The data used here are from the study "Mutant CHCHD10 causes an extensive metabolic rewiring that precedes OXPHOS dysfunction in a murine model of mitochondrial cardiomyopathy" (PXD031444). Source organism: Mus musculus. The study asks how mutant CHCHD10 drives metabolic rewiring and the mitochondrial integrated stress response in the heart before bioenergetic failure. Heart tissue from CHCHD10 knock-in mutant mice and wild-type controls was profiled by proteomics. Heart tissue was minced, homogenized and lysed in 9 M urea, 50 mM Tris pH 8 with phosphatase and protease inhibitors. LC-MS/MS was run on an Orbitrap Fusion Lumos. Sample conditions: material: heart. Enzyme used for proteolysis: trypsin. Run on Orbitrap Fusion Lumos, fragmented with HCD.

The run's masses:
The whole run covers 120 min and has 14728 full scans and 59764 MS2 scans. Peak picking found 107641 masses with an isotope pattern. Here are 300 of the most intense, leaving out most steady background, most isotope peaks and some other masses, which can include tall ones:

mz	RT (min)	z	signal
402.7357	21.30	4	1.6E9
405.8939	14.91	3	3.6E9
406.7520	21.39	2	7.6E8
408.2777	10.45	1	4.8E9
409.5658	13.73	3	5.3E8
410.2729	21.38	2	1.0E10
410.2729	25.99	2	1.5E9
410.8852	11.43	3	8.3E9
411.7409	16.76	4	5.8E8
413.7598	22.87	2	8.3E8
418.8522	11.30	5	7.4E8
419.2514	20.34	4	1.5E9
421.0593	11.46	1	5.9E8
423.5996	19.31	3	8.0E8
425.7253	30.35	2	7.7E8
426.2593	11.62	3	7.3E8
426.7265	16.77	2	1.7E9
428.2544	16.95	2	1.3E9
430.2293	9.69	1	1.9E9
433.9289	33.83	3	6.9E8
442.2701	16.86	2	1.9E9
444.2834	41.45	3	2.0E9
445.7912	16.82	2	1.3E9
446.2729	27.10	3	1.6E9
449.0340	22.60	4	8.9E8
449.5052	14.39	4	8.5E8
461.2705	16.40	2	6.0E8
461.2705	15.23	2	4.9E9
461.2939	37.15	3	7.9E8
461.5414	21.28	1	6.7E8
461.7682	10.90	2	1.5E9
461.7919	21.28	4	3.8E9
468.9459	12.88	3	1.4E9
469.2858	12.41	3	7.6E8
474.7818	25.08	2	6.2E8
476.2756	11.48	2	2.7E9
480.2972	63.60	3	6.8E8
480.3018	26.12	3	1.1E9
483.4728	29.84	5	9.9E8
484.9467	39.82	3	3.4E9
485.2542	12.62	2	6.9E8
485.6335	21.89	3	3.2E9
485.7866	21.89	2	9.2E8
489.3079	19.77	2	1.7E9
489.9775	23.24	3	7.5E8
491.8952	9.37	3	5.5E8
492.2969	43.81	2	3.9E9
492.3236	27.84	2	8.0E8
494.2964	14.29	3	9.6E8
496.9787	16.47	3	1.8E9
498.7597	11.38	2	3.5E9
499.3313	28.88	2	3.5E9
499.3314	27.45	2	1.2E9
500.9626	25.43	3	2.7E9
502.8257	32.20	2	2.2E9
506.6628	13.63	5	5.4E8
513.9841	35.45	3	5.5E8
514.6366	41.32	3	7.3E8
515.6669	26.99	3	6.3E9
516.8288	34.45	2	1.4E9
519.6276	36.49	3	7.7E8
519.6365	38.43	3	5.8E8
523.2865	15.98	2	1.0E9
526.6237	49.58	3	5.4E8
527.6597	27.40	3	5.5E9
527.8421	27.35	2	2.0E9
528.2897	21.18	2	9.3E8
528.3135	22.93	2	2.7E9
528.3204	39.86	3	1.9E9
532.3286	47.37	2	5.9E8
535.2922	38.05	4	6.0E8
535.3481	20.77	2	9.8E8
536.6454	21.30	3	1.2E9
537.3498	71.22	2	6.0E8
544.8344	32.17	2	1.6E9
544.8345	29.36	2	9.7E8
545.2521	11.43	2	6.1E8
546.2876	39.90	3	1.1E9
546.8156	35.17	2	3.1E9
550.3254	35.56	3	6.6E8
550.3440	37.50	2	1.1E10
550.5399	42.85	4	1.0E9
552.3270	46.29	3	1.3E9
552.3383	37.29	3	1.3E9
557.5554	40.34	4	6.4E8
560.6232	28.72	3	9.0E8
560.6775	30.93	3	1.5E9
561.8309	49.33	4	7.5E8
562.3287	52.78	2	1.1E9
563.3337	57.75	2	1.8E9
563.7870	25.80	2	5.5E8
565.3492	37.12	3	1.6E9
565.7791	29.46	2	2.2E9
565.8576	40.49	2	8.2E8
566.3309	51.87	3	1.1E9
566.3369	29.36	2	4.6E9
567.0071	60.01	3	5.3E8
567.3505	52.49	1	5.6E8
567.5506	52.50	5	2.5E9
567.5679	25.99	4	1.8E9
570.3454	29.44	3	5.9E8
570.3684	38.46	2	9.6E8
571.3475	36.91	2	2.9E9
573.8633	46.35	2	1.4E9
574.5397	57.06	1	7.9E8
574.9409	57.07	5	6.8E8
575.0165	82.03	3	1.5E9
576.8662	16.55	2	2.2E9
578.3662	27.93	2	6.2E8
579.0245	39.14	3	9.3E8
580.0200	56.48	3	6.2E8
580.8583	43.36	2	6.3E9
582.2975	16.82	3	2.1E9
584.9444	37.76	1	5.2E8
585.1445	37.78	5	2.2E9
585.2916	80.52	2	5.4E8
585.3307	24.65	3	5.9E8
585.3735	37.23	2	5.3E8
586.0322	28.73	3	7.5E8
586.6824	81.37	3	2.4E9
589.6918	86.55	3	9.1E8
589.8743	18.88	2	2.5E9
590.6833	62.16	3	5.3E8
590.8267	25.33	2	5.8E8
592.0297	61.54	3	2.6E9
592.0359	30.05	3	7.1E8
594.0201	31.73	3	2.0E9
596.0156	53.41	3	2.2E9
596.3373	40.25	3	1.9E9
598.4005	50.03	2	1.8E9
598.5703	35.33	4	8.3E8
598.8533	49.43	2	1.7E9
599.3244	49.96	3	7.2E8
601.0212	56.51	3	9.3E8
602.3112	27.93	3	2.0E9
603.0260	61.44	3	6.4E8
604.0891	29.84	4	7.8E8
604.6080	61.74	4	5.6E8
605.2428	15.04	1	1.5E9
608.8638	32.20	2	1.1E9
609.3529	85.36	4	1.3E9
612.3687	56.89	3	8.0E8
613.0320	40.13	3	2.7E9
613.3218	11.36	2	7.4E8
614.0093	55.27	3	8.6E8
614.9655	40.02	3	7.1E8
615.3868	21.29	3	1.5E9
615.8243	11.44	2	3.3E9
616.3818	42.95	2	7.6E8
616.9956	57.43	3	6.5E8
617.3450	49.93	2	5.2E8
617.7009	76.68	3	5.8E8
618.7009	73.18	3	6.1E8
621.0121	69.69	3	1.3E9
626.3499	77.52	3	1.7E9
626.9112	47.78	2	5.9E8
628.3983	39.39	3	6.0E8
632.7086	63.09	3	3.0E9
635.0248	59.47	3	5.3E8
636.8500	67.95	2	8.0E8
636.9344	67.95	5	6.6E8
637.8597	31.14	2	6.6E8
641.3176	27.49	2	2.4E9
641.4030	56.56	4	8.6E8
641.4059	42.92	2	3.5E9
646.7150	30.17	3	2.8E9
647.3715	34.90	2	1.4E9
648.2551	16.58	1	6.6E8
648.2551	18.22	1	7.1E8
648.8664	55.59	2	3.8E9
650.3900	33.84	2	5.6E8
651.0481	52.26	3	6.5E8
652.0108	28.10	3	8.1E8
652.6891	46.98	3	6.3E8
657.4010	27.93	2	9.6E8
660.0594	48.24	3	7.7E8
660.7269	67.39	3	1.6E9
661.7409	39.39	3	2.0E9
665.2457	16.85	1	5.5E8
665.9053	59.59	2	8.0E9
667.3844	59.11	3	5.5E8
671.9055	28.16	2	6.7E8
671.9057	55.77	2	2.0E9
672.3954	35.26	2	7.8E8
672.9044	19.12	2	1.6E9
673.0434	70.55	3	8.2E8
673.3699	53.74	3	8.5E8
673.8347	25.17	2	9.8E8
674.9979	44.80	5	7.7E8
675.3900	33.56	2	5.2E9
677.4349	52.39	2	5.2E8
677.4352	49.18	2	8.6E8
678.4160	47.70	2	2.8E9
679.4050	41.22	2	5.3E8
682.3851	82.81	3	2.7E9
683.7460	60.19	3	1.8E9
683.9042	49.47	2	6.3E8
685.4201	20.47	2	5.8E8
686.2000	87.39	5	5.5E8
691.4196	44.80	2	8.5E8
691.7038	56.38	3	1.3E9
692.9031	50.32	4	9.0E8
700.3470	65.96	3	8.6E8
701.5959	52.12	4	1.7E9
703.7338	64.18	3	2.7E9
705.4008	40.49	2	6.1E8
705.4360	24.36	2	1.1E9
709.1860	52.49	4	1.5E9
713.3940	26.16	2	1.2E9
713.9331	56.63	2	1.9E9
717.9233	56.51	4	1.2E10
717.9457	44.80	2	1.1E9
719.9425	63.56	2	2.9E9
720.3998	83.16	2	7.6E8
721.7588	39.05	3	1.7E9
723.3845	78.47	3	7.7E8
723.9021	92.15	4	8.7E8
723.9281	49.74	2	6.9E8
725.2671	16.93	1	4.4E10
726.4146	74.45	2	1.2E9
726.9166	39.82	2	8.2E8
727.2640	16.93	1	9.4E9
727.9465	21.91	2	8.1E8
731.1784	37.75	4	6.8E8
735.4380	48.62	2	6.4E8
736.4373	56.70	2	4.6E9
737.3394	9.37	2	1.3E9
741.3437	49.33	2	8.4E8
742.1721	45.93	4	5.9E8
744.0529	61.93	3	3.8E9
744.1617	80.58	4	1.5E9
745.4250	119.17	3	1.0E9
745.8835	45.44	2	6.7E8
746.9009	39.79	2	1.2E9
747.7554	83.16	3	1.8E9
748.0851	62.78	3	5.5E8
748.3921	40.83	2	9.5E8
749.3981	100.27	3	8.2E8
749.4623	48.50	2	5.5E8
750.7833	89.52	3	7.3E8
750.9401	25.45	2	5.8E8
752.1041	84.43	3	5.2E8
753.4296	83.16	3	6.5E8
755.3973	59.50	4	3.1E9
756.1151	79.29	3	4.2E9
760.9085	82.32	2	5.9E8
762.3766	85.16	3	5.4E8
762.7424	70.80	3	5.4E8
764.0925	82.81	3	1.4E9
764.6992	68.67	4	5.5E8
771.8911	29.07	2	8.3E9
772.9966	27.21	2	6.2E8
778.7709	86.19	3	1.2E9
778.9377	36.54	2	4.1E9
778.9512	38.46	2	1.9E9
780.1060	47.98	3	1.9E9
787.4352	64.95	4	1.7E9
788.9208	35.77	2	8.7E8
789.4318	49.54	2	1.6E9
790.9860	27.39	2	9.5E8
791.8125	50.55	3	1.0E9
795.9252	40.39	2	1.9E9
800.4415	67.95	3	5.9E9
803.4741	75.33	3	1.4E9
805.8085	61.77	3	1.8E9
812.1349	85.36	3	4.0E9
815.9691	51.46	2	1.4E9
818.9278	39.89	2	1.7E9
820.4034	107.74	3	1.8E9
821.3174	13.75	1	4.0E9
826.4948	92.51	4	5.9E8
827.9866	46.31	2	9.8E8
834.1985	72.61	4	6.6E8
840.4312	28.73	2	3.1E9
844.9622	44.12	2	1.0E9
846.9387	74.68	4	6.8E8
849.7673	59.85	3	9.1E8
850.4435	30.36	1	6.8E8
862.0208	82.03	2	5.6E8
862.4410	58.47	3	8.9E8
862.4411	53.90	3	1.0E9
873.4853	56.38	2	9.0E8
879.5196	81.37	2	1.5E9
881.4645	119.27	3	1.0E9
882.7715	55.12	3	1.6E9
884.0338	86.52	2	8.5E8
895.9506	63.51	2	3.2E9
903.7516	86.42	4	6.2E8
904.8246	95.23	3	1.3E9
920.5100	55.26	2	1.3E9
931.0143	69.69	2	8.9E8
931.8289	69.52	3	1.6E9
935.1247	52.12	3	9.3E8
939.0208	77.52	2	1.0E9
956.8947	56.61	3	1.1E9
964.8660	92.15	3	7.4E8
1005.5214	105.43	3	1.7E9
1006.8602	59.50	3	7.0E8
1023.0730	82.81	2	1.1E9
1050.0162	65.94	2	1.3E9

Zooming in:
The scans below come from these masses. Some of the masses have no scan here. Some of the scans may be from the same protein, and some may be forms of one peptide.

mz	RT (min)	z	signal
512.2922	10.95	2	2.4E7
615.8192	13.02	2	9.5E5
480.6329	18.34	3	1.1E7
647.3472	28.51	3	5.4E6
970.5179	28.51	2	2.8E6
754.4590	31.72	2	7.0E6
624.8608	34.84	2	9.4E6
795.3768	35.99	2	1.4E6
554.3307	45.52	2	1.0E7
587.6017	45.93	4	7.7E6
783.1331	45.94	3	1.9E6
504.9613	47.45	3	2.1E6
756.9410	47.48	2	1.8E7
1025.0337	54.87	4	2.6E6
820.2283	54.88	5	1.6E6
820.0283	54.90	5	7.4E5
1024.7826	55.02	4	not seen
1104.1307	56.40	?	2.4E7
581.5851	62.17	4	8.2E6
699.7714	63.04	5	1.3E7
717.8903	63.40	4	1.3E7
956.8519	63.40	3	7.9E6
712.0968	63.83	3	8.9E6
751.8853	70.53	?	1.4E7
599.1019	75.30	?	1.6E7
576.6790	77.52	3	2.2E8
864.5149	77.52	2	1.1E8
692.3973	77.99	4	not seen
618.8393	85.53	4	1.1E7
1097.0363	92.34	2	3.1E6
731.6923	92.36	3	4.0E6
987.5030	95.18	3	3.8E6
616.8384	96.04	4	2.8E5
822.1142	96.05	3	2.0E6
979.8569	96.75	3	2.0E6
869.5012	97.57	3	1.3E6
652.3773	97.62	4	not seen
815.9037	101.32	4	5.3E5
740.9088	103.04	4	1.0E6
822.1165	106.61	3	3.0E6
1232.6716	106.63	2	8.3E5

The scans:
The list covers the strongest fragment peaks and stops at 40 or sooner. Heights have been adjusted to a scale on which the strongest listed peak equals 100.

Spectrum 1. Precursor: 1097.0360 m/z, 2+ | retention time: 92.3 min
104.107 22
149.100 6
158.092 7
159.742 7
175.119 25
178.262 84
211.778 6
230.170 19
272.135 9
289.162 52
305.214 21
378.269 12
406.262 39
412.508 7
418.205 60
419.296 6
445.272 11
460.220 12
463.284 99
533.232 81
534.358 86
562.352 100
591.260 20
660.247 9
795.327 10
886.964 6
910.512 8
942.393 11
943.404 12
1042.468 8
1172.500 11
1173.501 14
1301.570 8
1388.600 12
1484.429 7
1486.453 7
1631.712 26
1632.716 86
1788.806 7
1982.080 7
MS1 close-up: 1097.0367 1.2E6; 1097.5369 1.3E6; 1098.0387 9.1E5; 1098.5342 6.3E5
ID: [TMTpro]-TGVPFSQMVFFDDENR
Match probability: 0.99
Not ruled out: none
What each peak is:
ion	m/z
y1+	175.119
y2+	289.162
y3+	418.205
y4+	533.232
y6+	795.327
y7+	942.393
y9+	1172.500
y13+	1631.712
b1+	406.262
b2+	463.284
b3+	562.352
y1-NH3+	158.092
y2-NH3+	272.135
b2-H2O+	445.272
a1+	378.269
a3+	534.358
PFSQ internal	460.220
PFSQM internal	591.260
intact tag	305.214
y7+ isotope	943.404
y9+ isotope	1173.501

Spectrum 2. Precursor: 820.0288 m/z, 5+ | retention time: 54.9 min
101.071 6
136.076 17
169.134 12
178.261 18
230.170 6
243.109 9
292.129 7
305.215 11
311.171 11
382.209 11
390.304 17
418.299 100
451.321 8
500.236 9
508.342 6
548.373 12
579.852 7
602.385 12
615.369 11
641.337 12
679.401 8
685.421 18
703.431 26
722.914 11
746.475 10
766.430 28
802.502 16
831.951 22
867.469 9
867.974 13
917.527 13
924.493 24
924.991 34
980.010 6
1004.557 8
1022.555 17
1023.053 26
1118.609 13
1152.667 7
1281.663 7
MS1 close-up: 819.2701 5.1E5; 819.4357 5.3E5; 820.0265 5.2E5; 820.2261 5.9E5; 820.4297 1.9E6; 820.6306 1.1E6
ID: [TMTpro]-IPSTVDSNYQQSSVNQPVNAMSSQAANARPTPK[TMTpro]
Match probability: 0.99
Not ruled out: none
What each peak is:
ion	m/z
y1+	451.321
y2+	548.373
y4+	746.475
y8++	579.852
y9++	615.369
y10++	679.401
y11++	722.914
y12++	766.430
y13++	831.951
y14++	867.469
y15++	924.493
y17++	1022.555
b1+	418.299
b3+	602.385
b4+	703.431
b5+	802.502
b6+	917.527
b7+	1004.557
b8+	1118.609
b9+	1281.663
b4-H2O+	685.421
a1+	390.304
NQ internal	243.109
YQ internal	292.129
PVN internal	311.171
PVNA internal	382.209
PSTVD internal	500.236
Q immonium	101.071
Y immonium	136.076
intact tag	305.215
y14++ isotope	867.974
y15++ isotope	924.991
y17++ isotope	1023.053

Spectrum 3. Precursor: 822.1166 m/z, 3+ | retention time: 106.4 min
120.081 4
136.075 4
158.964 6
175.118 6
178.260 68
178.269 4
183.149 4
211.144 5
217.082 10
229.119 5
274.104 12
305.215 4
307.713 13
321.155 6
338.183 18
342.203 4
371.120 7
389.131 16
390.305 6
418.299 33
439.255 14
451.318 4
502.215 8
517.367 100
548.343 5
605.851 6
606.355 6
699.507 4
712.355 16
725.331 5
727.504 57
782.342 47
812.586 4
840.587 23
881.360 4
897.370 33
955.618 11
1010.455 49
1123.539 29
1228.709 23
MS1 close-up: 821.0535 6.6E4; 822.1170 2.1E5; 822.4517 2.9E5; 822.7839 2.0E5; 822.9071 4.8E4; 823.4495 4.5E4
ID: [TMTpro]-LVPLLDTGDIIIDGGNSEYR
Match probability: 0.99
Not ruled out: none
What each peak is:
ion	m/z
y1+	175.118
y2+	338.183
y7+	782.342
y8+	897.370
y9+	1010.455
y10+	1123.539
b1+	418.299
b2+	517.367
b4+	727.504
b5+	840.587
b6+	955.618
b9+	1228.709
y2-NH3+	321.155
a1+	390.305
a4+	699.507
PL-CO internal	183.149
PL internal	211.144
DT internal	217.082
LD internal	229.119
DTG internal	274.104
LLD internal	342.203
DTGD internal	389.131
PLLD internal	439.255
Y immonium	136.075
intact tag	305.215

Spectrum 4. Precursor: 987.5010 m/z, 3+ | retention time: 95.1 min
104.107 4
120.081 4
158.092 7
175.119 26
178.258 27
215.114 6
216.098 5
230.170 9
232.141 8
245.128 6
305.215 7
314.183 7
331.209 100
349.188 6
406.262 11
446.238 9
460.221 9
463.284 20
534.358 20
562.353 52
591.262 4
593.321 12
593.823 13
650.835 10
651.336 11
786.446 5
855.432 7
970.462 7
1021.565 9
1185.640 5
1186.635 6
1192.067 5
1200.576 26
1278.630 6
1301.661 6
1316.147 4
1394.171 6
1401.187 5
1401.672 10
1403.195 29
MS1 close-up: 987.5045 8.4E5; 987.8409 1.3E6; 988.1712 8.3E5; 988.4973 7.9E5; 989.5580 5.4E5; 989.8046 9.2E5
Relative to scan 1, this peptide measures about 767.42 Da heavier. Shared peaks include that scan's b1+, b2+, b3+ and y1+. Moved by the same mass: that scan's y3+ to 1185.640 (y10+ here).
ID: [TMTpro]-TGVPFSQMVFFDDENRNIIDVGR
Match probability: 0.99
Not ruled out: none
What each peak is:
ion	m/z
y1+	175.119
y2+	232.141
y3+	331.209
y4+	446.238
y7+	786.446
y10+	1185.640
y10++	593.321
y11++	650.835
b1+	406.262
b2+	463.284
b3+	562.353
b7+	1021.565
y1-NH3+	158.092
y2-NH3+	215.114
y3-NH3+	314.183
a3+	534.358
SQ internal	216.098
PF internal	245.128
PFSQ internal	460.221
PFSQM internal	591.262
F immonium	120.081
intact tag	305.215
y10++ isotope	593.823
y11++ isotope	651.336
y10+ isotope	1186.635

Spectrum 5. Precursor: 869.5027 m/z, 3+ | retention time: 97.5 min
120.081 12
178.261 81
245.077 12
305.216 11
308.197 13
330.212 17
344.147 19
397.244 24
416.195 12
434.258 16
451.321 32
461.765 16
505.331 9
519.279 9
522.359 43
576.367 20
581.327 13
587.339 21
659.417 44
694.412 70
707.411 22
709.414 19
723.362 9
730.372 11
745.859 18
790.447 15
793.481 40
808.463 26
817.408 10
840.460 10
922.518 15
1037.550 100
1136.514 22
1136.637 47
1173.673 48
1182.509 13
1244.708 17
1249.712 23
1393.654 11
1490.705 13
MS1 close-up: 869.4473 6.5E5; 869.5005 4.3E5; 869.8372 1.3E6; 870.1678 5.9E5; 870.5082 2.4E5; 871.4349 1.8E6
ID: [TMTpro]-EFLVEDVIIAPGFNVHAK[TMTpro]
Match probability: 0.99
Not ruled out: none
What each peak is:
ion	m/z
y1+	451.321
y2+	522.359
y3+	659.417
y3++	330.212
y8+	1173.673
y8++	587.339
y9+	1244.708
b1+	434.258
b2+	581.327
b3+	694.412
b4+	793.481
b5+	922.518
b6+	1037.550
b8+	1249.712
y2-NH3+	505.331
ED internal	245.077
VED internal	344.147
PGFN internal	416.195
F immonium	120.081
intact tag	305.216
Probable co-eluting peptide: [TMTpro]-SLAMTPPLPPLPEASVYDMDR [z=3] - b3+ 576.367, b4+ 707.411, b5+ 808.463, y10+ 1182.509

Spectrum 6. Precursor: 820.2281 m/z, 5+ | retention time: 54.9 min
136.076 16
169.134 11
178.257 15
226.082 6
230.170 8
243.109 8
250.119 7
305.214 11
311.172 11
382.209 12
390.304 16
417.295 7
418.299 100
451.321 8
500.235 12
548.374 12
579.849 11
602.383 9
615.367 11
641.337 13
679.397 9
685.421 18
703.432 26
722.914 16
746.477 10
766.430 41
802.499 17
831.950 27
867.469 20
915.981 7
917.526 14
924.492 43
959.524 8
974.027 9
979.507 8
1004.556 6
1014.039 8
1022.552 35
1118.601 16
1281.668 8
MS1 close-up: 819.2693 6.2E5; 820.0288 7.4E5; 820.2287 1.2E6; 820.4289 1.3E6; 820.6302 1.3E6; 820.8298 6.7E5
ID: [TMTpro]-IPSTVDSNYQQSSVNQPVNAMSSQAANARPTPK[TMTpro] selected as M+1
Match probability: 0.90
Not ruled out: none
What each peak is:
ion	m/z
y1+	451.321
y2+	548.374
y4+	746.477
y8++	579.849
y9++	615.367
y10++	679.397
y11++	722.914
y12++	766.430
y13++	831.950
y14++	867.469
y15++	924.492
y16++	974.027
y17++	1022.552
b1+	418.299
b3+	602.383
b4+	703.432
b5+	802.499
b6+	917.526
b7+	1004.556
b8+	1118.601
b9+	1281.668
y15-NH3++	915.981
y17-NH3++	1014.039
b4-H2O+	685.421
a1+	390.304
NQ internal	243.109
PVN internal	311.172
PVNA internal	382.209
PSTVD internal	500.235
Y immonium	136.076
intact tag	305.214

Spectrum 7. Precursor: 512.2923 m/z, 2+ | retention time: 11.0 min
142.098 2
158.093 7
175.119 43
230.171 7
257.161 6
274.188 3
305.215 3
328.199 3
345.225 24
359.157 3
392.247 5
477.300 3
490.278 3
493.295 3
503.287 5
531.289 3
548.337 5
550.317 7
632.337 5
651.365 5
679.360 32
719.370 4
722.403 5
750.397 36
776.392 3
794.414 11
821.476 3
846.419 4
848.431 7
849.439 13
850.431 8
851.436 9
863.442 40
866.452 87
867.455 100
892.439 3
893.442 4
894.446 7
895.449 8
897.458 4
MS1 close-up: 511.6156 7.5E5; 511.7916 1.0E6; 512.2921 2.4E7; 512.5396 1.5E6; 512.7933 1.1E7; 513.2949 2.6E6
ID: [TMTpro]-STGEAVR
Match probability: 0.99
Not ruled out: none
What each peak is:
ion	m/z
y1+	175.119
y2+	274.188
y3+	345.225
y5+	531.289
y6+	632.337
b1+	392.247
b2+	493.295
b3+	550.317
b4+	679.360
b5+	750.397
y1-NH3+	158.093
y2-NH3+	257.161
y3-NH3+	328.199
a4+	651.365
a5+	722.403
parent-H2O++	503.287
TGEA internal	359.157
intact tag	305.215

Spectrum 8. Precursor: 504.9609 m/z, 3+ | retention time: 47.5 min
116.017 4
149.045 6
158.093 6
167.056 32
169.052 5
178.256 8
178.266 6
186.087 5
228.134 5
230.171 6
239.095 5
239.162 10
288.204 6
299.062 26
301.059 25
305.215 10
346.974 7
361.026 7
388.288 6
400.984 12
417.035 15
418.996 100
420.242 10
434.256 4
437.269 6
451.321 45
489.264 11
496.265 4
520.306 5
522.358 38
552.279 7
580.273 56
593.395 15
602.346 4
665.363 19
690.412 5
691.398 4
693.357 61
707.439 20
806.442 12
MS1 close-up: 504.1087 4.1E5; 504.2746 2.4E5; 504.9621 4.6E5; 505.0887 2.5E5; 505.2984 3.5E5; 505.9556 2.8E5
ID: [TMTpro]-DC[Carbamidomethyl]LINAAK[TMTpro]
Match probability: 0.99
Not ruled out: none
What each peak is:
ion	m/z
y1+	451.321
y2+	522.358
y3+	593.395
y4+	707.439
b1+	420.242
b2+	580.273
b3+	693.357
b4+	806.442
y4-NH3+	690.412
a2+	552.279
a3+	665.363
NA-CO internal	158.093
NA internal	186.087
IN internal	228.134
intact tag	305.215

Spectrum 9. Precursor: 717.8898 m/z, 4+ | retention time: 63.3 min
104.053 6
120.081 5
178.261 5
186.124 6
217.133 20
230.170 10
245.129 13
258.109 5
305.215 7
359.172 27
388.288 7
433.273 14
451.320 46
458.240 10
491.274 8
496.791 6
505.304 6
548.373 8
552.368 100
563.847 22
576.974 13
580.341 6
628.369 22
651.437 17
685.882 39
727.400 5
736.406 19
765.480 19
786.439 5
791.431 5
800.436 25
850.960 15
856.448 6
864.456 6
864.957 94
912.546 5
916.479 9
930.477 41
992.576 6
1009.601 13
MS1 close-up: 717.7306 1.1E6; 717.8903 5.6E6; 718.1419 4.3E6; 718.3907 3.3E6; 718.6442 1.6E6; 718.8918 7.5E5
ID: [TMTpro]-QFNK[TMTpro]EDTQEMPFNVTK[TMTpro]
Match probability: 0.99
Not ruled out: none
What each peak is:
ion	m/z
y1+	451.320
y2+	552.368
y3+	651.437
y4+	765.480
y5+	912.546
y6+	1009.601
y6++	505.304
b1+	433.273
b2+	580.341
b4++	563.847
b5++	628.369
b6++	685.882
b7++	736.406
b8++	800.436
b9++	864.957
b10++	930.477
y6-NH3+	992.576
y6-NH3++	496.791
b7-H2O++	727.400
b8-H2O++	791.431
b9-NH3++	856.448
PF-CO internal	217.133
PF internal	245.129
QE internal	258.109
PFN internal	359.172
PFNV internal	458.240
M immonium	104.053
F immonium	120.081
intact tag	305.215

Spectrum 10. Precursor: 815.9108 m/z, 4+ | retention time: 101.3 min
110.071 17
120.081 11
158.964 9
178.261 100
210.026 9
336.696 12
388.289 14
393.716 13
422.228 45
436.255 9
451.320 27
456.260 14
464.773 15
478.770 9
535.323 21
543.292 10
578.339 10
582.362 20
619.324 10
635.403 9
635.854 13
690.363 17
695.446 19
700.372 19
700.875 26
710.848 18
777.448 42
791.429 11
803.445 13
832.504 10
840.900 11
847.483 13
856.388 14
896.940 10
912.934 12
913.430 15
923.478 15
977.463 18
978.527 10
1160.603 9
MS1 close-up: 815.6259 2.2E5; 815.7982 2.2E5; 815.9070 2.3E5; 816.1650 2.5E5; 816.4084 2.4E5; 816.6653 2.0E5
ID: [TMTpro]-MVHNGIEYGDMQLIC[Carbamidomethyl]EAYHLMK[TMTpro]
Match probability: 0.99
Not ruled out: none
What each peak is:
ion	m/z
y1+	451.320
y2+	582.362
y3+	695.446
y4+	832.504
y10++	791.429
b1+	436.255
b2+	535.323
b3++	336.696
b4++	393.716
b5++	422.228
b6++	478.770
b7++	543.292
b10++	710.848
b13++	896.940
H immonium	110.071

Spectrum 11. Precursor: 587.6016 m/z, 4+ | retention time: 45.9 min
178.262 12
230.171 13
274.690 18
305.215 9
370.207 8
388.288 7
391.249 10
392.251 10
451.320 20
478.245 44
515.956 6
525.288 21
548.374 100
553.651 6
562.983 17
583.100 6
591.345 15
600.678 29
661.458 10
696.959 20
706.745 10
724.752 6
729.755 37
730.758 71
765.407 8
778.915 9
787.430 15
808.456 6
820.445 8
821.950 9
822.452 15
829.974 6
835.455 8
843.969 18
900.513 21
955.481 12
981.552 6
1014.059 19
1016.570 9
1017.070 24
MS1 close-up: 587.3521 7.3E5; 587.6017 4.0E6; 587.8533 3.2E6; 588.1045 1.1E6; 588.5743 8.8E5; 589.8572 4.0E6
ID: [TMTpro]-YRDTDGK[TMTpro]ELLPK[TMTpro]
Match probability: 0.99
Not ruled out: none
What each peak is:
ion	m/z
y1+	451.320
y2+	548.374
y2++	274.690
y3+	661.458
y7++	696.959
b3++	370.207
b5+	955.481
b5++	478.245
b8++	787.430
b8+++	525.288
b9++	843.969
b9+++	562.983
b10++	900.513
b10+++	600.678
b4-H2O+	822.452
b8-NH3++	778.915
b9-NH3++	835.455
parent-H2O++++	583.100
intact tag	305.215

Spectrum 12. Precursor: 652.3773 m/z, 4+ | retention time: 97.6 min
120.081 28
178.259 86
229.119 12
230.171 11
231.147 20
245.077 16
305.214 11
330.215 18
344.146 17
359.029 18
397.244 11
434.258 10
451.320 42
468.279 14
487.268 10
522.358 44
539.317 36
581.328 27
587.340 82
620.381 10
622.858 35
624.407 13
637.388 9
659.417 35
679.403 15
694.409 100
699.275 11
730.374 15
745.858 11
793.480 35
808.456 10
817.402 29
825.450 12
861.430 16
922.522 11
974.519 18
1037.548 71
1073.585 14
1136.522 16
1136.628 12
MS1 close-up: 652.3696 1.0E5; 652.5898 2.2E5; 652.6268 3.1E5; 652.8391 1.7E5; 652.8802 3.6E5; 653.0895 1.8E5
The same neutral mass as scan 5, in a different charge state and at about the same time. The peaks in common include scan 5's b4+, b5+, b6+, y1+, y2+, y3+, y3++ and y8++.
ID: [TMTpro]-EFLVEDVIIAPGFNVHAK[TMTpro]
Match probability: 0.99
Not ruled out: none
What each peak is:
ion	m/z
y1+	451.320
y2+	522.358
y3+	659.417
y3++	330.215
y8++	587.340
y9++	622.858
y10++	679.403
b1+	434.258
b2+	581.328
b3+	694.409
b4+	793.480
b5+	922.522
b6+	1037.548
b7+	1136.628
VE internal	229.119
ED internal	245.077
VED internal	344.146
F immonium	120.081
intact tag	305.214

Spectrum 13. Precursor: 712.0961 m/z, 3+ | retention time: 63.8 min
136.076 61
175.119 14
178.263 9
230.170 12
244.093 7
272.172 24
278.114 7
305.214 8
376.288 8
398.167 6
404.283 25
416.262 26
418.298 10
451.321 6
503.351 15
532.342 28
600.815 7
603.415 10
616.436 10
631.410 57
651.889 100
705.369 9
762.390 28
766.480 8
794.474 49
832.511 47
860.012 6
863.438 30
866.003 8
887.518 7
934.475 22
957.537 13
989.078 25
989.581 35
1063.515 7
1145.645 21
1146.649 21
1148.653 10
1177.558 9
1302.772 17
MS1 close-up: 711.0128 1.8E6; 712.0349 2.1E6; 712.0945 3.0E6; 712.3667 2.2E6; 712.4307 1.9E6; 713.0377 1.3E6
ID: [TMTpro]-VVITDPEK[TMTpro]LDQIR
Match probability: 0.99
Not ruled out: none
What each peak is:
ion	m/z
y1+	175.119
y3+	416.262
y8+	1302.772
y8++	651.889
y12++	866.003
b1+	404.283
b2+	503.351
b3+	616.436
b5+	832.511
b10++	860.012
a1+	376.288
PEK[TMTpro]LD internal	887.518
intact tag	305.214

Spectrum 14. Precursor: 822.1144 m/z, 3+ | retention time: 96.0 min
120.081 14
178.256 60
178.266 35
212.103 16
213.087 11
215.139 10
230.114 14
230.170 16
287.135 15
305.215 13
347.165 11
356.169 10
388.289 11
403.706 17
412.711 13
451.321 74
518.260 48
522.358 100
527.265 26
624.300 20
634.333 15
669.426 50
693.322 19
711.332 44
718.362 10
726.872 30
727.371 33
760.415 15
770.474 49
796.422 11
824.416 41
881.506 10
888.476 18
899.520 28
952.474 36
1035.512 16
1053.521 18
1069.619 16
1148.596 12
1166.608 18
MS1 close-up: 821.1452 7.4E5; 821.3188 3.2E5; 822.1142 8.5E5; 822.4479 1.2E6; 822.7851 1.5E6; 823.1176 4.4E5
ID: [TMTpro]-DGM[Oxidation]SLQTLTQGLETFAK[TMTpro]
Match probability: 0.99
Not ruled out: none
What each peak is:
ion	m/z
y1+	451.321
y2+	522.358
y3+	669.426
y4+	770.474
y5+	899.520
y7+	1069.619
b3+	624.300
b4+	711.332
b5+	824.416
b6+	952.474
b7+	1053.521
b8+	1166.608
y5-H2O+	881.506
b4-H2O+	693.322
b5-CH4SO+	760.415
b6-CH4SO+	888.476
b7-H2O+	1035.512
b8-H2O+	1148.596
a5+	796.422
QT-H2O internal	212.103
TL internal	215.139
QT internal	230.114
TQG internal	287.135
F immonium	120.081
intact tag	305.215

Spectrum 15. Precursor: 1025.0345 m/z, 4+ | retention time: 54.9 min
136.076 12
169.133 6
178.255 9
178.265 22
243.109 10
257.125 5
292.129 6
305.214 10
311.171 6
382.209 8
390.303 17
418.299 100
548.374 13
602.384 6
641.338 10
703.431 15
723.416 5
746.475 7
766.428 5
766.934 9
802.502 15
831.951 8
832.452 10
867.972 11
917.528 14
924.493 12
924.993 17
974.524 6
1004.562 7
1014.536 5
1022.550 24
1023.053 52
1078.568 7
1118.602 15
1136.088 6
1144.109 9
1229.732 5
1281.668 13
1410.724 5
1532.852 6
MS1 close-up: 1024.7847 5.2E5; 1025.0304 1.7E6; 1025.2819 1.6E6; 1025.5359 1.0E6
ID: [TMTpro]-IPSTVDSNYQQSSVNQPVNAMSSQAANARPTPK[TMTpro] selected as M+1
Match probability: 0.75
Not ruled out: [TMTpro]-IPSTVDSNYQQSSVNQPVNAMSSQ[Deamidated]AANARPTPK[TMTpro] (0.05); anything else (0.20)
What each peak is, assuming the first:
ion	m/z
y2+	548.374
y4+	746.475
y9+	1229.732
y12++	766.428
y13++	831.951
y15++	924.493
y17++	1022.550
b1+	418.299
b3+	602.384
b4+	703.431
b5+	802.502
b6+	917.528
b7+	1004.562
b8+	1118.602
b9+	1281.668
a1+	390.303
NQ internal	243.109
QQ internal	257.125
YQ internal	292.129
PVN internal	311.171
PVNA internal	382.209
Y immonium	136.076
intact tag	305.214
y12++ isotope	766.934
y13++ isotope	832.452
y15++ isotope	924.993
y17++ isotope	1023.053

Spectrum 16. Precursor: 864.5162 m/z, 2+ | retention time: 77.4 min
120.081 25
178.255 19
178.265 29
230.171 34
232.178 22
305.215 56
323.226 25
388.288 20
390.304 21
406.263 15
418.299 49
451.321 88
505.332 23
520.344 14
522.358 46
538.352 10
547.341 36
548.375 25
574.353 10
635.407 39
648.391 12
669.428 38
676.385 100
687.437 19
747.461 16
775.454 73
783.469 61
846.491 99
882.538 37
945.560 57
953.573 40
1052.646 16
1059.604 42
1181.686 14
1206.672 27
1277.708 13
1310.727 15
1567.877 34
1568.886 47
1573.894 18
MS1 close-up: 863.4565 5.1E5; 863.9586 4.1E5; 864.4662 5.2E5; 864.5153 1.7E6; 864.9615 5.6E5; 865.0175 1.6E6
ID: [TMTpro]-LEQGVDLFAK[TMTpro]
Match probability: 0.99
Not ruled out: none
What each peak is:
ion	m/z
y1+	451.321
y2+	522.358
y3+	669.428
y8+	1181.686
y9+	1310.727
b1+	418.299
b2+	547.341
b7+	1059.604
b8+	1206.672
b9+	1277.708
y2-NH3+	505.332
a1+	390.304
F immonium	120.081
intact tag	305.215

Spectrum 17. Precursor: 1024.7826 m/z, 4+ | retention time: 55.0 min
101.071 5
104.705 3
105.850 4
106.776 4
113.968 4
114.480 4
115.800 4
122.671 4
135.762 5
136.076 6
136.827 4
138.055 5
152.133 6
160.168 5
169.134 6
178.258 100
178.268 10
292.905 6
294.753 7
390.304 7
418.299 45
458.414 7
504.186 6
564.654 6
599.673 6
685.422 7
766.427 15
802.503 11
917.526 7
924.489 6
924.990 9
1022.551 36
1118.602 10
Same neutral mass as scan 2, in a different charge state and at about the same time. Recurring here: scan 2's b1+, b5+, b6+, b8+, y12++, y15++ and y17++.
ID: [TMTpro]-IPSTVDSNYQQSSVNQPVNAMSSQAANARPTPK[TMTpro]
Match probability: 0.60
Not ruled out: anything else (0.40)
What each peak is:
ion	m/z
y12++	766.427
y15++	924.489
y17++	1022.551
b1+	418.299
b5+	802.503
b6+	917.526
b8+	1118.602
b4-H2O+	685.422
a1+	390.304
Q immonium	101.071
Y immonium	136.076
y15++ isotope	924.990

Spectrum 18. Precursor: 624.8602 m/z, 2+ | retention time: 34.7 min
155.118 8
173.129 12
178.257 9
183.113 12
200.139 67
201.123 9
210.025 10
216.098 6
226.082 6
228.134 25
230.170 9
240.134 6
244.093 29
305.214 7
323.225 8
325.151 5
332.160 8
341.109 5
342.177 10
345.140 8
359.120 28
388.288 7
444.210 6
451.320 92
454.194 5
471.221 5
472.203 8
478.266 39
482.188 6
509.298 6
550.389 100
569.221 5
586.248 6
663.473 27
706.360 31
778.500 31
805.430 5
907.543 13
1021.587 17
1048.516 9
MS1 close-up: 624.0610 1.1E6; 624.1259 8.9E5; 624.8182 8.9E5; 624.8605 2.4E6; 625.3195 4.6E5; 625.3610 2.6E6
ID: NINEDIVK[TMTpro]
Match probability: 0.99
Not ruled out: none
What each peak is:
ion	m/z
y1+	451.320
y2+	550.389
y3+	663.473
y4+	778.500
y5+	907.543
y6+	1021.587
b2+	228.134
b3+	342.177
b4+	471.221
b5+	586.248
b3-NH3+	325.151
b4-NH3+	454.194
b5-NH3+	569.221
a2+	200.139
NE-CO internal	216.098
NE-H2O internal	226.082
NE internal	244.093
NED-H2O internal	341.109
NED internal	359.120
INED internal	472.203
intact tag	305.214

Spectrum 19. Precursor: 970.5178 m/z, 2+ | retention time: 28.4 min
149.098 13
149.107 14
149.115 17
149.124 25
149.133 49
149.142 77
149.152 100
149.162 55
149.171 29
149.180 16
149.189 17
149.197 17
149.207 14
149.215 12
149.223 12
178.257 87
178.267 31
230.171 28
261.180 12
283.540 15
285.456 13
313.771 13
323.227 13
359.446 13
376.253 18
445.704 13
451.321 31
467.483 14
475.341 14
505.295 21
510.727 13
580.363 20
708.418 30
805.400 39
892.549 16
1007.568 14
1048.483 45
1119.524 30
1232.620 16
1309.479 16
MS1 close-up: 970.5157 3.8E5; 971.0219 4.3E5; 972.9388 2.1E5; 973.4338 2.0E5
ID: [TMTpro]-AEANDQDAIQEK[TMTpro]
Match probability: 0.99
Not ruled out: none
What each peak is:
ion	m/z
y1+	451.321
y2+	580.363
y3+	708.418
y5+	892.549
y6+	1007.568
b1+	376.253
b2+	505.295
b5+	805.400
b7+	1048.483
b8+	1119.524
b9+	1232.620

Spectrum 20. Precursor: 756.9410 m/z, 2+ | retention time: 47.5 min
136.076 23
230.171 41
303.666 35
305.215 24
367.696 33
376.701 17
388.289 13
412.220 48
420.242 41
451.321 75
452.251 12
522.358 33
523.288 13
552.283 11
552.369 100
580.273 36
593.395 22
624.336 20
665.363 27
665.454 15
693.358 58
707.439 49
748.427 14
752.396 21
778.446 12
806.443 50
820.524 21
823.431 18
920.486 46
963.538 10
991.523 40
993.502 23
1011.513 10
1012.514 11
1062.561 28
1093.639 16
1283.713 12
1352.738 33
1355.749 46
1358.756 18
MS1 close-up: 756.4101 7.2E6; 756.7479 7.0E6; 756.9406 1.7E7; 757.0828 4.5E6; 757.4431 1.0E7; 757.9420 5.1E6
Same neutral mass as scan 8, at another charge and at about the same time. Recurring here: that scan's b1+, b2+, b3+, b4+, y1+, y2+, y3+ and y4+.
ID: [TMTpro]-DC[Carbamidomethyl]LINAAK[TMTpro]
Match probability: 0.99
Not ruled out: none
What each peak is:
ion	m/z
y1+	451.321
y2+	522.358
y3+	593.395
y4+	707.439
y5+	820.524
y7+	1093.639
b1+	420.242
b2+	580.273
b3+	693.358
b4+	806.443
b5+	920.486
b6+	991.523
b7+	1062.561
a2+	552.283
a3+	665.363
a4+	778.446
parent-NH3++	748.427
intact tag	305.215
Probable co-eluting peptide: [TMTpro]-M[Oxidation]ATQASTLYSNNITK[TMTpro] [z=3] - b2+ 523.288, y2+ 552.369, b3+ 624.336, y3+ 665.454, b4+ 752.396, b5+ 823.431, b7+ 1011.513

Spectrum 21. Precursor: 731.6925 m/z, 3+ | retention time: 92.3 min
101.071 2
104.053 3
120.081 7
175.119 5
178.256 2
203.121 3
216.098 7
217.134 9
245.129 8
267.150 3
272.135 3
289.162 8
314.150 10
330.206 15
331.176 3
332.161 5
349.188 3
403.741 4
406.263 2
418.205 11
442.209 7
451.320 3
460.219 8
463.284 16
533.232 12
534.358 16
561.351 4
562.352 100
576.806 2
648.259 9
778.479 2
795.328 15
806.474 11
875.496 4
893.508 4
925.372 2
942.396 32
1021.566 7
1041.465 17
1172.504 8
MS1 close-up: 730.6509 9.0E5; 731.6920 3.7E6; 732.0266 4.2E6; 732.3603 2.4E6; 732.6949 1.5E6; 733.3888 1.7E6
Same neutral mass as scan 1, at another charge and at about the same time. Recurring here: that scan's b3+, y1+, y2+, y3+, y4+, y6+, y7+ and y9+.
ID: [TMTpro]-TGVPFSQMVFFDDENR
Match probability: 0.99
Not ruled out: none
What each peak is:
ion	m/z
y1+	175.119
y2+	289.162
y3+	418.205
y4+	533.232
y5+	648.259
y6+	795.328
y7+	942.396
y8+	1041.465
y9+	1172.504
b1+	406.263
b2+	463.284
b3+	562.352
b5+	806.474
b6+	893.508
b7+	1021.566
y2-NH3+	272.135
y7-NH3+	925.372
b6-H2O+	875.496
a3+	534.358
a5+	778.479
SQ internal	216.098
PF-CO internal	217.134
PF internal	245.129
PFS-H2O internal	314.150
PFS internal	332.161
PFSQ internal	460.219
Q immonium	101.071
M immonium	104.053
F immonium	120.081

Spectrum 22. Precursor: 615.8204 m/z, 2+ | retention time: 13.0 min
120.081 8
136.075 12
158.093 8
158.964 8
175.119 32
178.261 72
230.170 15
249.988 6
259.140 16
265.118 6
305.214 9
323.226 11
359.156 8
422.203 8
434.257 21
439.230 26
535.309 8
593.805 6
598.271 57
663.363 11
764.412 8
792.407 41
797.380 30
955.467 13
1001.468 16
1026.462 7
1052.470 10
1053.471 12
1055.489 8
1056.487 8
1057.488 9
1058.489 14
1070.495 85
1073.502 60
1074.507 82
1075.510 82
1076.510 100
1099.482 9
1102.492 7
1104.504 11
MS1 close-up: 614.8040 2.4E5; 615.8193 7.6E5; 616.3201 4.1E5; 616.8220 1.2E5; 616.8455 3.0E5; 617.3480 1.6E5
ID: [TMTpro]-ETQEYTR
Match probability: 0.99
Not ruled out: none
What each peak is:
ion	m/z
y1+	175.119
y3+	439.230
y6+	797.380
b1+	434.257
b2+	535.309
b3+	663.363
b4+	792.407
b5+	955.467
y1-NH3+	158.093
y2-NH3+	259.140
y3-NH3+	422.203
a4+	764.412
TQE internal	359.156
Y immonium	136.075
intact tag	305.214

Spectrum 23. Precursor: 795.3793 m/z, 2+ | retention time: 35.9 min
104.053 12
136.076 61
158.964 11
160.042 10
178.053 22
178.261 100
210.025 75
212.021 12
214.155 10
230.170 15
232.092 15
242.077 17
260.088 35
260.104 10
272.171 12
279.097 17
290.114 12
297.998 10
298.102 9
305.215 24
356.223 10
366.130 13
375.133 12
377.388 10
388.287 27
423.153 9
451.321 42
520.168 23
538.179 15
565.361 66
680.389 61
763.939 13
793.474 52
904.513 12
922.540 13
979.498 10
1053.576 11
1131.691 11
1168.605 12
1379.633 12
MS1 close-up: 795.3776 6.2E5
ID: DGSYDMQIDNK[TMTpro]
Match probability: 0.99
Not ruled out: none
What each peak is:
ion	m/z
y1+	451.321
y2+	565.361
y3+	680.389
y4+	793.474
b3+	260.088
b4+	423.153
b5+	538.179
y5-NH3+	904.513
b3-H2O+	242.077
b5-H2O+	520.168
a3+	232.092
MQ internal	260.104
YD internal	279.097
SYD internal	366.130
DMQ internal	375.133
M immonium	104.053
Y immonium	136.076
intact tag	305.215

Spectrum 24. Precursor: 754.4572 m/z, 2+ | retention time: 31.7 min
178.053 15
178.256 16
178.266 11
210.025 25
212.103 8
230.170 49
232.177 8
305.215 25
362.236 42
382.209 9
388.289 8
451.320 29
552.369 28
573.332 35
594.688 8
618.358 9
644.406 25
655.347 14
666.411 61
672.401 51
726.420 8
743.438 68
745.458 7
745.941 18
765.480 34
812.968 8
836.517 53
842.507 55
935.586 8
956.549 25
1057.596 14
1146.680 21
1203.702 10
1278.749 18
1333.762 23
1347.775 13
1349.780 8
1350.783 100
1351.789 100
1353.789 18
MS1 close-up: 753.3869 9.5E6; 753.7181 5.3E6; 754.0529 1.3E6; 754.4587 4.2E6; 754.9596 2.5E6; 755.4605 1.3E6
ID: no reliable match

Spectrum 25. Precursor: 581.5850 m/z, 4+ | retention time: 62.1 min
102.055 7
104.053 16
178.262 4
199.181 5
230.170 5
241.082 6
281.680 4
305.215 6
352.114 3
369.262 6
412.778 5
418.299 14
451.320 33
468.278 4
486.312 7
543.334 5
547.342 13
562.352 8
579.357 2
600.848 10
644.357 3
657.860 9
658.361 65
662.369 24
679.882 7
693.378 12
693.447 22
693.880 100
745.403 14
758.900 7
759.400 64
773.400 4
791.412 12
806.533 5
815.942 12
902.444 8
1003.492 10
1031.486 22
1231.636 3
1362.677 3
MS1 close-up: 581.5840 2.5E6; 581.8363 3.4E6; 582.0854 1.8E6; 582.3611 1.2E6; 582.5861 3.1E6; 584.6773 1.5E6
ID: [TMTpro]-K[TMTpro]SFNDDAMLIEK[TMTpro]
Match probability: 0.99
Not ruled out: none
What each peak is:
ion	m/z
y1+	451.320
y3+	693.447
y4+	806.533
b1++	369.262
b2++	412.778
b3++	486.312
b4++	543.334
b5++	600.848
b6++	658.361
b7++	693.880
b8++	759.400
b9++	815.942
y2-H2O+	562.352
y2-H2O++	281.680
E immonium	102.055
M immonium	104.053
intact tag	305.215

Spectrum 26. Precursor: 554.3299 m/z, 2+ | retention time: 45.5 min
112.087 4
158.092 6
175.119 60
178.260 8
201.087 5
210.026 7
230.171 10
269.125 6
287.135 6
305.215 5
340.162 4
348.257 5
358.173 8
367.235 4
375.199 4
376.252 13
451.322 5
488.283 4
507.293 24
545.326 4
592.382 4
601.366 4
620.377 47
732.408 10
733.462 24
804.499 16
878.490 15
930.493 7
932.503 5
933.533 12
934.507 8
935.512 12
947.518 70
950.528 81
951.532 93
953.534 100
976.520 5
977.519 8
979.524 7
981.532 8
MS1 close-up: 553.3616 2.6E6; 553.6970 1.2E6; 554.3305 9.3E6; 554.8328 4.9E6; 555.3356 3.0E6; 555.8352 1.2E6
ID: [TMTpro]-AMILAER
Match probability: 0.99
Not ruled out: none
What each peak is:
ion	m/z
y1+	175.119
y3+	375.199
y4+	488.283
y5+	601.366
y6+	732.408
b1+	376.252
b2+	507.293
b3+	620.377
b4+	733.462
b5+	804.499
b6+	933.533
y1-NH3+	158.092
y2-NH3+	287.135
y3-NH3+	358.173
a1+	348.257
a3+	592.382
parent-H2O++	545.326
R-NH3 immonium	112.087
intact tag	305.215

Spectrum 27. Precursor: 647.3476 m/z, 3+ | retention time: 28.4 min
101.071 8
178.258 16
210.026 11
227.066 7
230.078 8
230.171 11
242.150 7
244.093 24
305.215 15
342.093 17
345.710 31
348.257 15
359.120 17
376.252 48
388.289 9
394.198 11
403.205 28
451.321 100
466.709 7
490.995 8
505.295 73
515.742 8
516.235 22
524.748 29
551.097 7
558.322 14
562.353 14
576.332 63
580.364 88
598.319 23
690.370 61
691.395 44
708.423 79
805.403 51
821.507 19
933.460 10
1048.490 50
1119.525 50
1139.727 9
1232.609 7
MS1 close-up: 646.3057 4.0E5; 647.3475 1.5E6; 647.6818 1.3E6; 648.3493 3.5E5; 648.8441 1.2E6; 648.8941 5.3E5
Same neutral mass as scan 19, in a different charge state and at about the same time. Recurring here: scan 19's b2+, b5+, b7+, b8+, b9+, y1+, y2+ and y3+.
ID: [TMTpro]-AEANDQDAIQEK[TMTpro]
Match probability: 0.99
Not ruled out: none
What each peak is:
ion	m/z
y1+	451.321
y2+	580.364
y3+	708.423
y4+	821.507
b1+	376.252
b2+	505.295
b3+	576.332
b4+	690.370
b5+	805.403
b6+	933.460
b7+	1048.490
b8+	1119.525
b9+	1232.609
y2-H2O+	562.353
y3-NH3+	691.395
y3-H2O++	345.710
b3-H2O+	558.322
a1+	348.257
ND internal	230.078
IQ internal	242.150
DQ internal	244.093
DQD internal	359.120
Q immonium	101.071
intact tag	305.215

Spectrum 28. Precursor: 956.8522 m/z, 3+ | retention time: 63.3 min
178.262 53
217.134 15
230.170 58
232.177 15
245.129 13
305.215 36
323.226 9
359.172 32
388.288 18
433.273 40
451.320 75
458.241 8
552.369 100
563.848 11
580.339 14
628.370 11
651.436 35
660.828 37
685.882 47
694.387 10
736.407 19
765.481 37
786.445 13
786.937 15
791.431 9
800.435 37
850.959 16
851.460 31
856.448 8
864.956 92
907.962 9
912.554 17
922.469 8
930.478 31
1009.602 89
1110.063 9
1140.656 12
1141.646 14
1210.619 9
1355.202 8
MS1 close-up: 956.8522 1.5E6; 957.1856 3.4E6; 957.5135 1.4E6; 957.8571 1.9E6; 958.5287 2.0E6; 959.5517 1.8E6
The same neutral mass as scan 9, at another charge and at about the same time. Recurring here: that scan's b9++, b10++, y1+, y2+, y3+, y4+, y5+ and y6+.
ID: [TMTpro]-QFNK[TMTpro]EDTQEMPFNVTK[TMTpro]
Match probability: 0.99
Not ruled out: none
What each peak is:
ion	m/z
y1+	451.320
y2+	552.369
y3+	651.436
y4+	765.481
y5+	912.554
y6+	1009.602
b1+	433.273
b2+	580.339
b3+	694.387
b4++	563.848
b5++	628.370
b6++	685.882
b7++	736.407
b8++	800.435
b9++	864.956
b10++	930.478
b8-H2O++	791.431
b9-NH3++	856.448
PF-CO internal	217.134
PF internal	245.129
PFN internal	359.172
PFNV internal	458.241
intact tag	305.215

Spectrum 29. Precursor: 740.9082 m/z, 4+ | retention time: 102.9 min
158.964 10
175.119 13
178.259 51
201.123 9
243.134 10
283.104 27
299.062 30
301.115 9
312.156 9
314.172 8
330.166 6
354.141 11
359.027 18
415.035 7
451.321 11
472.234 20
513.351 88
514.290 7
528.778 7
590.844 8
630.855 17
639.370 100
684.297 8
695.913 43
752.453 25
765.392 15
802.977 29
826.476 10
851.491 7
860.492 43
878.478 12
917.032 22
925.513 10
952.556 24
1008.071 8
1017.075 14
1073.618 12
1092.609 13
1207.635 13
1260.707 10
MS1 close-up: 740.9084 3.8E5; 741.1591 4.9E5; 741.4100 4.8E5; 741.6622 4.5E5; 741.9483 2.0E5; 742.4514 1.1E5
ID: no confident match

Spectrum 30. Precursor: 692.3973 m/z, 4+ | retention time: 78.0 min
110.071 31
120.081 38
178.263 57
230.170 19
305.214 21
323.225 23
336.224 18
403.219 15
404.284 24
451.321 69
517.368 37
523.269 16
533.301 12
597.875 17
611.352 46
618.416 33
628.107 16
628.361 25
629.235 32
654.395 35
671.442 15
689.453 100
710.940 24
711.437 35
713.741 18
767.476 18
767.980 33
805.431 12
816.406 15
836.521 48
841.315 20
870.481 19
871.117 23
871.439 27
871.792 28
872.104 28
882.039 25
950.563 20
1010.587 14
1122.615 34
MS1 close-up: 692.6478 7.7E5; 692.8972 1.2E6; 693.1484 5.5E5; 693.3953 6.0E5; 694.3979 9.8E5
ID: [TMTpro]-DLK[TMTpro]LDNILLDAEGHC[Carbamidomethyl]K[TMTpro]
Match probability: 0.90
Not ruled out: none
What each peak is:
ion	m/z
y1+	451.321
y2+	611.352
y4+	805.431
y4++	403.219
b6++	654.395
b7++	710.940
b8++	767.476
H immonium	110.071
intact tag	305.214
b7++ isotope	711.437

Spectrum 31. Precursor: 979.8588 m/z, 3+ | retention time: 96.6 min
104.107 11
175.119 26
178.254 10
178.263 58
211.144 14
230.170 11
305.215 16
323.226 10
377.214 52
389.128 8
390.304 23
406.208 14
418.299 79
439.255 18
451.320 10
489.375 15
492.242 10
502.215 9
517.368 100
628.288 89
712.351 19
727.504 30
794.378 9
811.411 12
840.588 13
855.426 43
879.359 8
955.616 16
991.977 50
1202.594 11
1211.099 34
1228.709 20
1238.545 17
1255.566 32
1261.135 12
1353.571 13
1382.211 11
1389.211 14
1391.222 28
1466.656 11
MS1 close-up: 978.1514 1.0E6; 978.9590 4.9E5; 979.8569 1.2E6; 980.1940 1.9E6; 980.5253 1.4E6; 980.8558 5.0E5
Against scan 3, the neutral mass is about 473.23 Da heavier. Recurring here: that scan's b1+, b2+, b4+, b5+, b6+, b9+ and y1+. Shifted by that mass: that scan's y2+ to 811.411 (y6+ here), y7+ to 1255.566 (y11+ here).
ID: [TMTpro]-LVPLLDTGDIIIDGGNSEYRDTTR
Match probability: 0.90
Not ruled out: none
What each peak is:
ion	m/z
y1+	175.119
y3+	377.214
y4+	492.242
y6+	811.411
y6++	406.208
y11+	1255.566
y11++	628.288
y15++	855.426
y18++	991.977
y22++	1211.099
b1+	418.299
b2+	517.368
b4+	727.504
b5+	840.588
b6+	955.616
b9+	1228.709
y6-NH3+	794.378
y11-NH3+	1238.545
y12-NH3+	1353.571
y13-NH3+	1466.656
y22-NH3++	1202.594
a1+	390.304
a2+	489.375
PL internal	211.144
DTGD internal	389.128
PLLD internal	439.255
intact tag	305.215

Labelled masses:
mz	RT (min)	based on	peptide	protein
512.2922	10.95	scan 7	[TMTpro]-STGEAVR	Tcp1
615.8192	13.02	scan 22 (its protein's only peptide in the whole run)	[TMTpro]-ETQEYTR	Ubr3 (rests on one peptide)
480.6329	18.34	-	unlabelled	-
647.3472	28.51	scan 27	[TMTpro]-AEANDQDAIQEK[TMTpro]	Myot
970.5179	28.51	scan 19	[TMTpro]-AEANDQDAIQEK[TMTpro]	Myot
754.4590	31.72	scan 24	unlabelled	-
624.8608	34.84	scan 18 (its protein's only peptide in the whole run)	NINEDIVK[TMTpro]	Cav3 (rests on one peptide)
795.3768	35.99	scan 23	DGSYDMQIDNK[TMTpro]	Mccc1
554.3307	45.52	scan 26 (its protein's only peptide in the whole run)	[TMTpro]-AMILAER	Mrps34 (rests on one peptide)
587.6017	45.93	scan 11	[TMTpro]-YRDTDGK[TMTpro]ELLPK[TMTpro]	Pgd
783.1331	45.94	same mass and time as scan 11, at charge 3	[TMTpro]-YRDTDGK[TMTpro]ELLPK[TMTpro]	Pgd
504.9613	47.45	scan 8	[TMTpro]-DC[Carbamidomethyl]LINAAK[TMTpro]	Tcp1
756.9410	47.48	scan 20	[TMTpro]-DC[Carbamidomethyl]LINAAK[TMTpro]	Tcp1
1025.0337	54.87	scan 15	[TMTpro]-IPSTVDSNYQQSSVNQPVNAMSSQAANARPTPK[TMTpro] selected as M+1 (uncertain)	Myot, if the peptide is right
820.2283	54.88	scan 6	[TMTpro]-IPSTVDSNYQQSSVNQPVNAMSSQAANARPTPK[TMTpro] selected as M+1	Myot
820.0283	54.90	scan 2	[TMTpro]-IPSTVDSNYQQSSVNQPVNAMSSQAANARPTPK[TMTpro]	Myot
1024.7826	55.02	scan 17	[TMTpro]-IPSTVDSNYQQSSVNQPVNAMSSQAANARPTPK[TMTpro] (uncertain)	Myot, if the peptide is right
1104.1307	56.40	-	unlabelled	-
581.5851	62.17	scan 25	[TMTpro]-K[TMTpro]SFNDDAMLIEK[TMTpro]	Mccc1
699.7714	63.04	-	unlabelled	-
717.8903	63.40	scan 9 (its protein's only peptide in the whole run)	[TMTpro]-QFNK[TMTpro]EDTQEMPFNVTK[TMTpro]	Serpinb6b (rests on one peptide)
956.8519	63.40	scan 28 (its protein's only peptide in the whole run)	[TMTpro]-QFNK[TMTpro]EDTQEMPFNVTK[TMTpro]	Serpinb6b (rests on one peptide)
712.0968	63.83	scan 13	[TMTpro]-VVITDPEK[TMTpro]LDQIR	Tcp1
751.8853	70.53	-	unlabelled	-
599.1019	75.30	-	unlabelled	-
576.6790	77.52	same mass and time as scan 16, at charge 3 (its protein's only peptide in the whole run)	[TMTpro]-LEQGVDLFAK[TMTpro]	Zim1 (rests on one peptide)
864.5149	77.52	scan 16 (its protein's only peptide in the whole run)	[TMTpro]-LEQGVDLFAK[TMTpro]	Zim1 (rests on one peptide)
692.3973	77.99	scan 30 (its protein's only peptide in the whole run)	[TMTpro]-DLK[TMTpro]LDNILLDAEGHC[Carbamidomethyl]K[TMTpro]	Prkce (rests on one peptide)
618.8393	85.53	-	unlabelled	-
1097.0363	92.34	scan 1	[TMTpro]-TGVPFSQMVFFDDENR	Mdp1
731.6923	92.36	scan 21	[TMTpro]-TGVPFSQMVFFDDENR	Mdp1
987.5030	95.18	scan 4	[TMTpro]-TGVPFSQMVFFDDENRNIIDVGR	Mdp1
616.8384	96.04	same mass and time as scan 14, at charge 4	[TMTpro]-DGM[Oxidation]SLQTLTQGLETFAK[TMTpro]	Mdp1
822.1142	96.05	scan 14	[TMTpro]-DGM[Oxidation]SLQTLTQGLETFAK[TMTpro]	Mdp1
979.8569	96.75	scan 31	[TMTpro]-LVPLLDTGDIIIDGGNSEYRDTTR	Pgd
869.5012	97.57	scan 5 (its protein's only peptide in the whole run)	[TMTpro]-EFLVEDVIIAPGFNVHAK[TMTpro]	Complement C2 (B8JJN0) (rests on one peptide)
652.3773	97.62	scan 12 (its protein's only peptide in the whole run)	[TMTpro]-EFLVEDVIIAPGFNVHAK[TMTpro]	Complement C2 (B8JJN0) (rests on one peptide)
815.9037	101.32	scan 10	[TMTpro]-MVHNGIEYGDMQLIC[Carbamidomethyl]EAYHLMK[TMTpro]	Pgd
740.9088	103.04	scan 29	unlabelled	-
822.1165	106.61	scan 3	[TMTpro]-LVPLLDTGDIIIDGGNSEYR	Pgd
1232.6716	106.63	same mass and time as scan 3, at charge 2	[TMTpro]-LVPLLDTGDIIIDGGNSEYR	Pgd

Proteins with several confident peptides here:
- Scans 1, 4, 14 and 21: 3 peptides of Magnesium-dependent phosphatase 1 (Mdp1, Q9D967). These scans cover residues 111-133 and 143-159 of its 164 residues.
- Scans 2, 6, 19 and 27: 2 peptides of Myotilin (Myot, Q9JIF9). These scans cover residues 111-143 and 233-244 of its 496 residues. Scans 15 and 17 may belong here too.
- Scans 3, 10, 11 and 31: 4 peptides of 6-phosphogluconate dehydrogenase, decarboxylating (Pgd, Q9DCD0). These scans cover residues 88-111, 185-206 and 242-253 of its 483 residues.
- Scans 7, 8, 13 and 20: 3 peptides of T-complex protein 1 subunit alpha (Tcp1, P11983). These scans cover residues 12-18, 146-153 and 252-264 of its 556 residues.
- Scans 23 and 25: 2 peptides of Methylcrotonoyl-CoA carboxylase subunit alpha, mitochondrial (Mccc1, Q99MR8). These scans cover residues 233-244 and 567-577 of its 717 residues.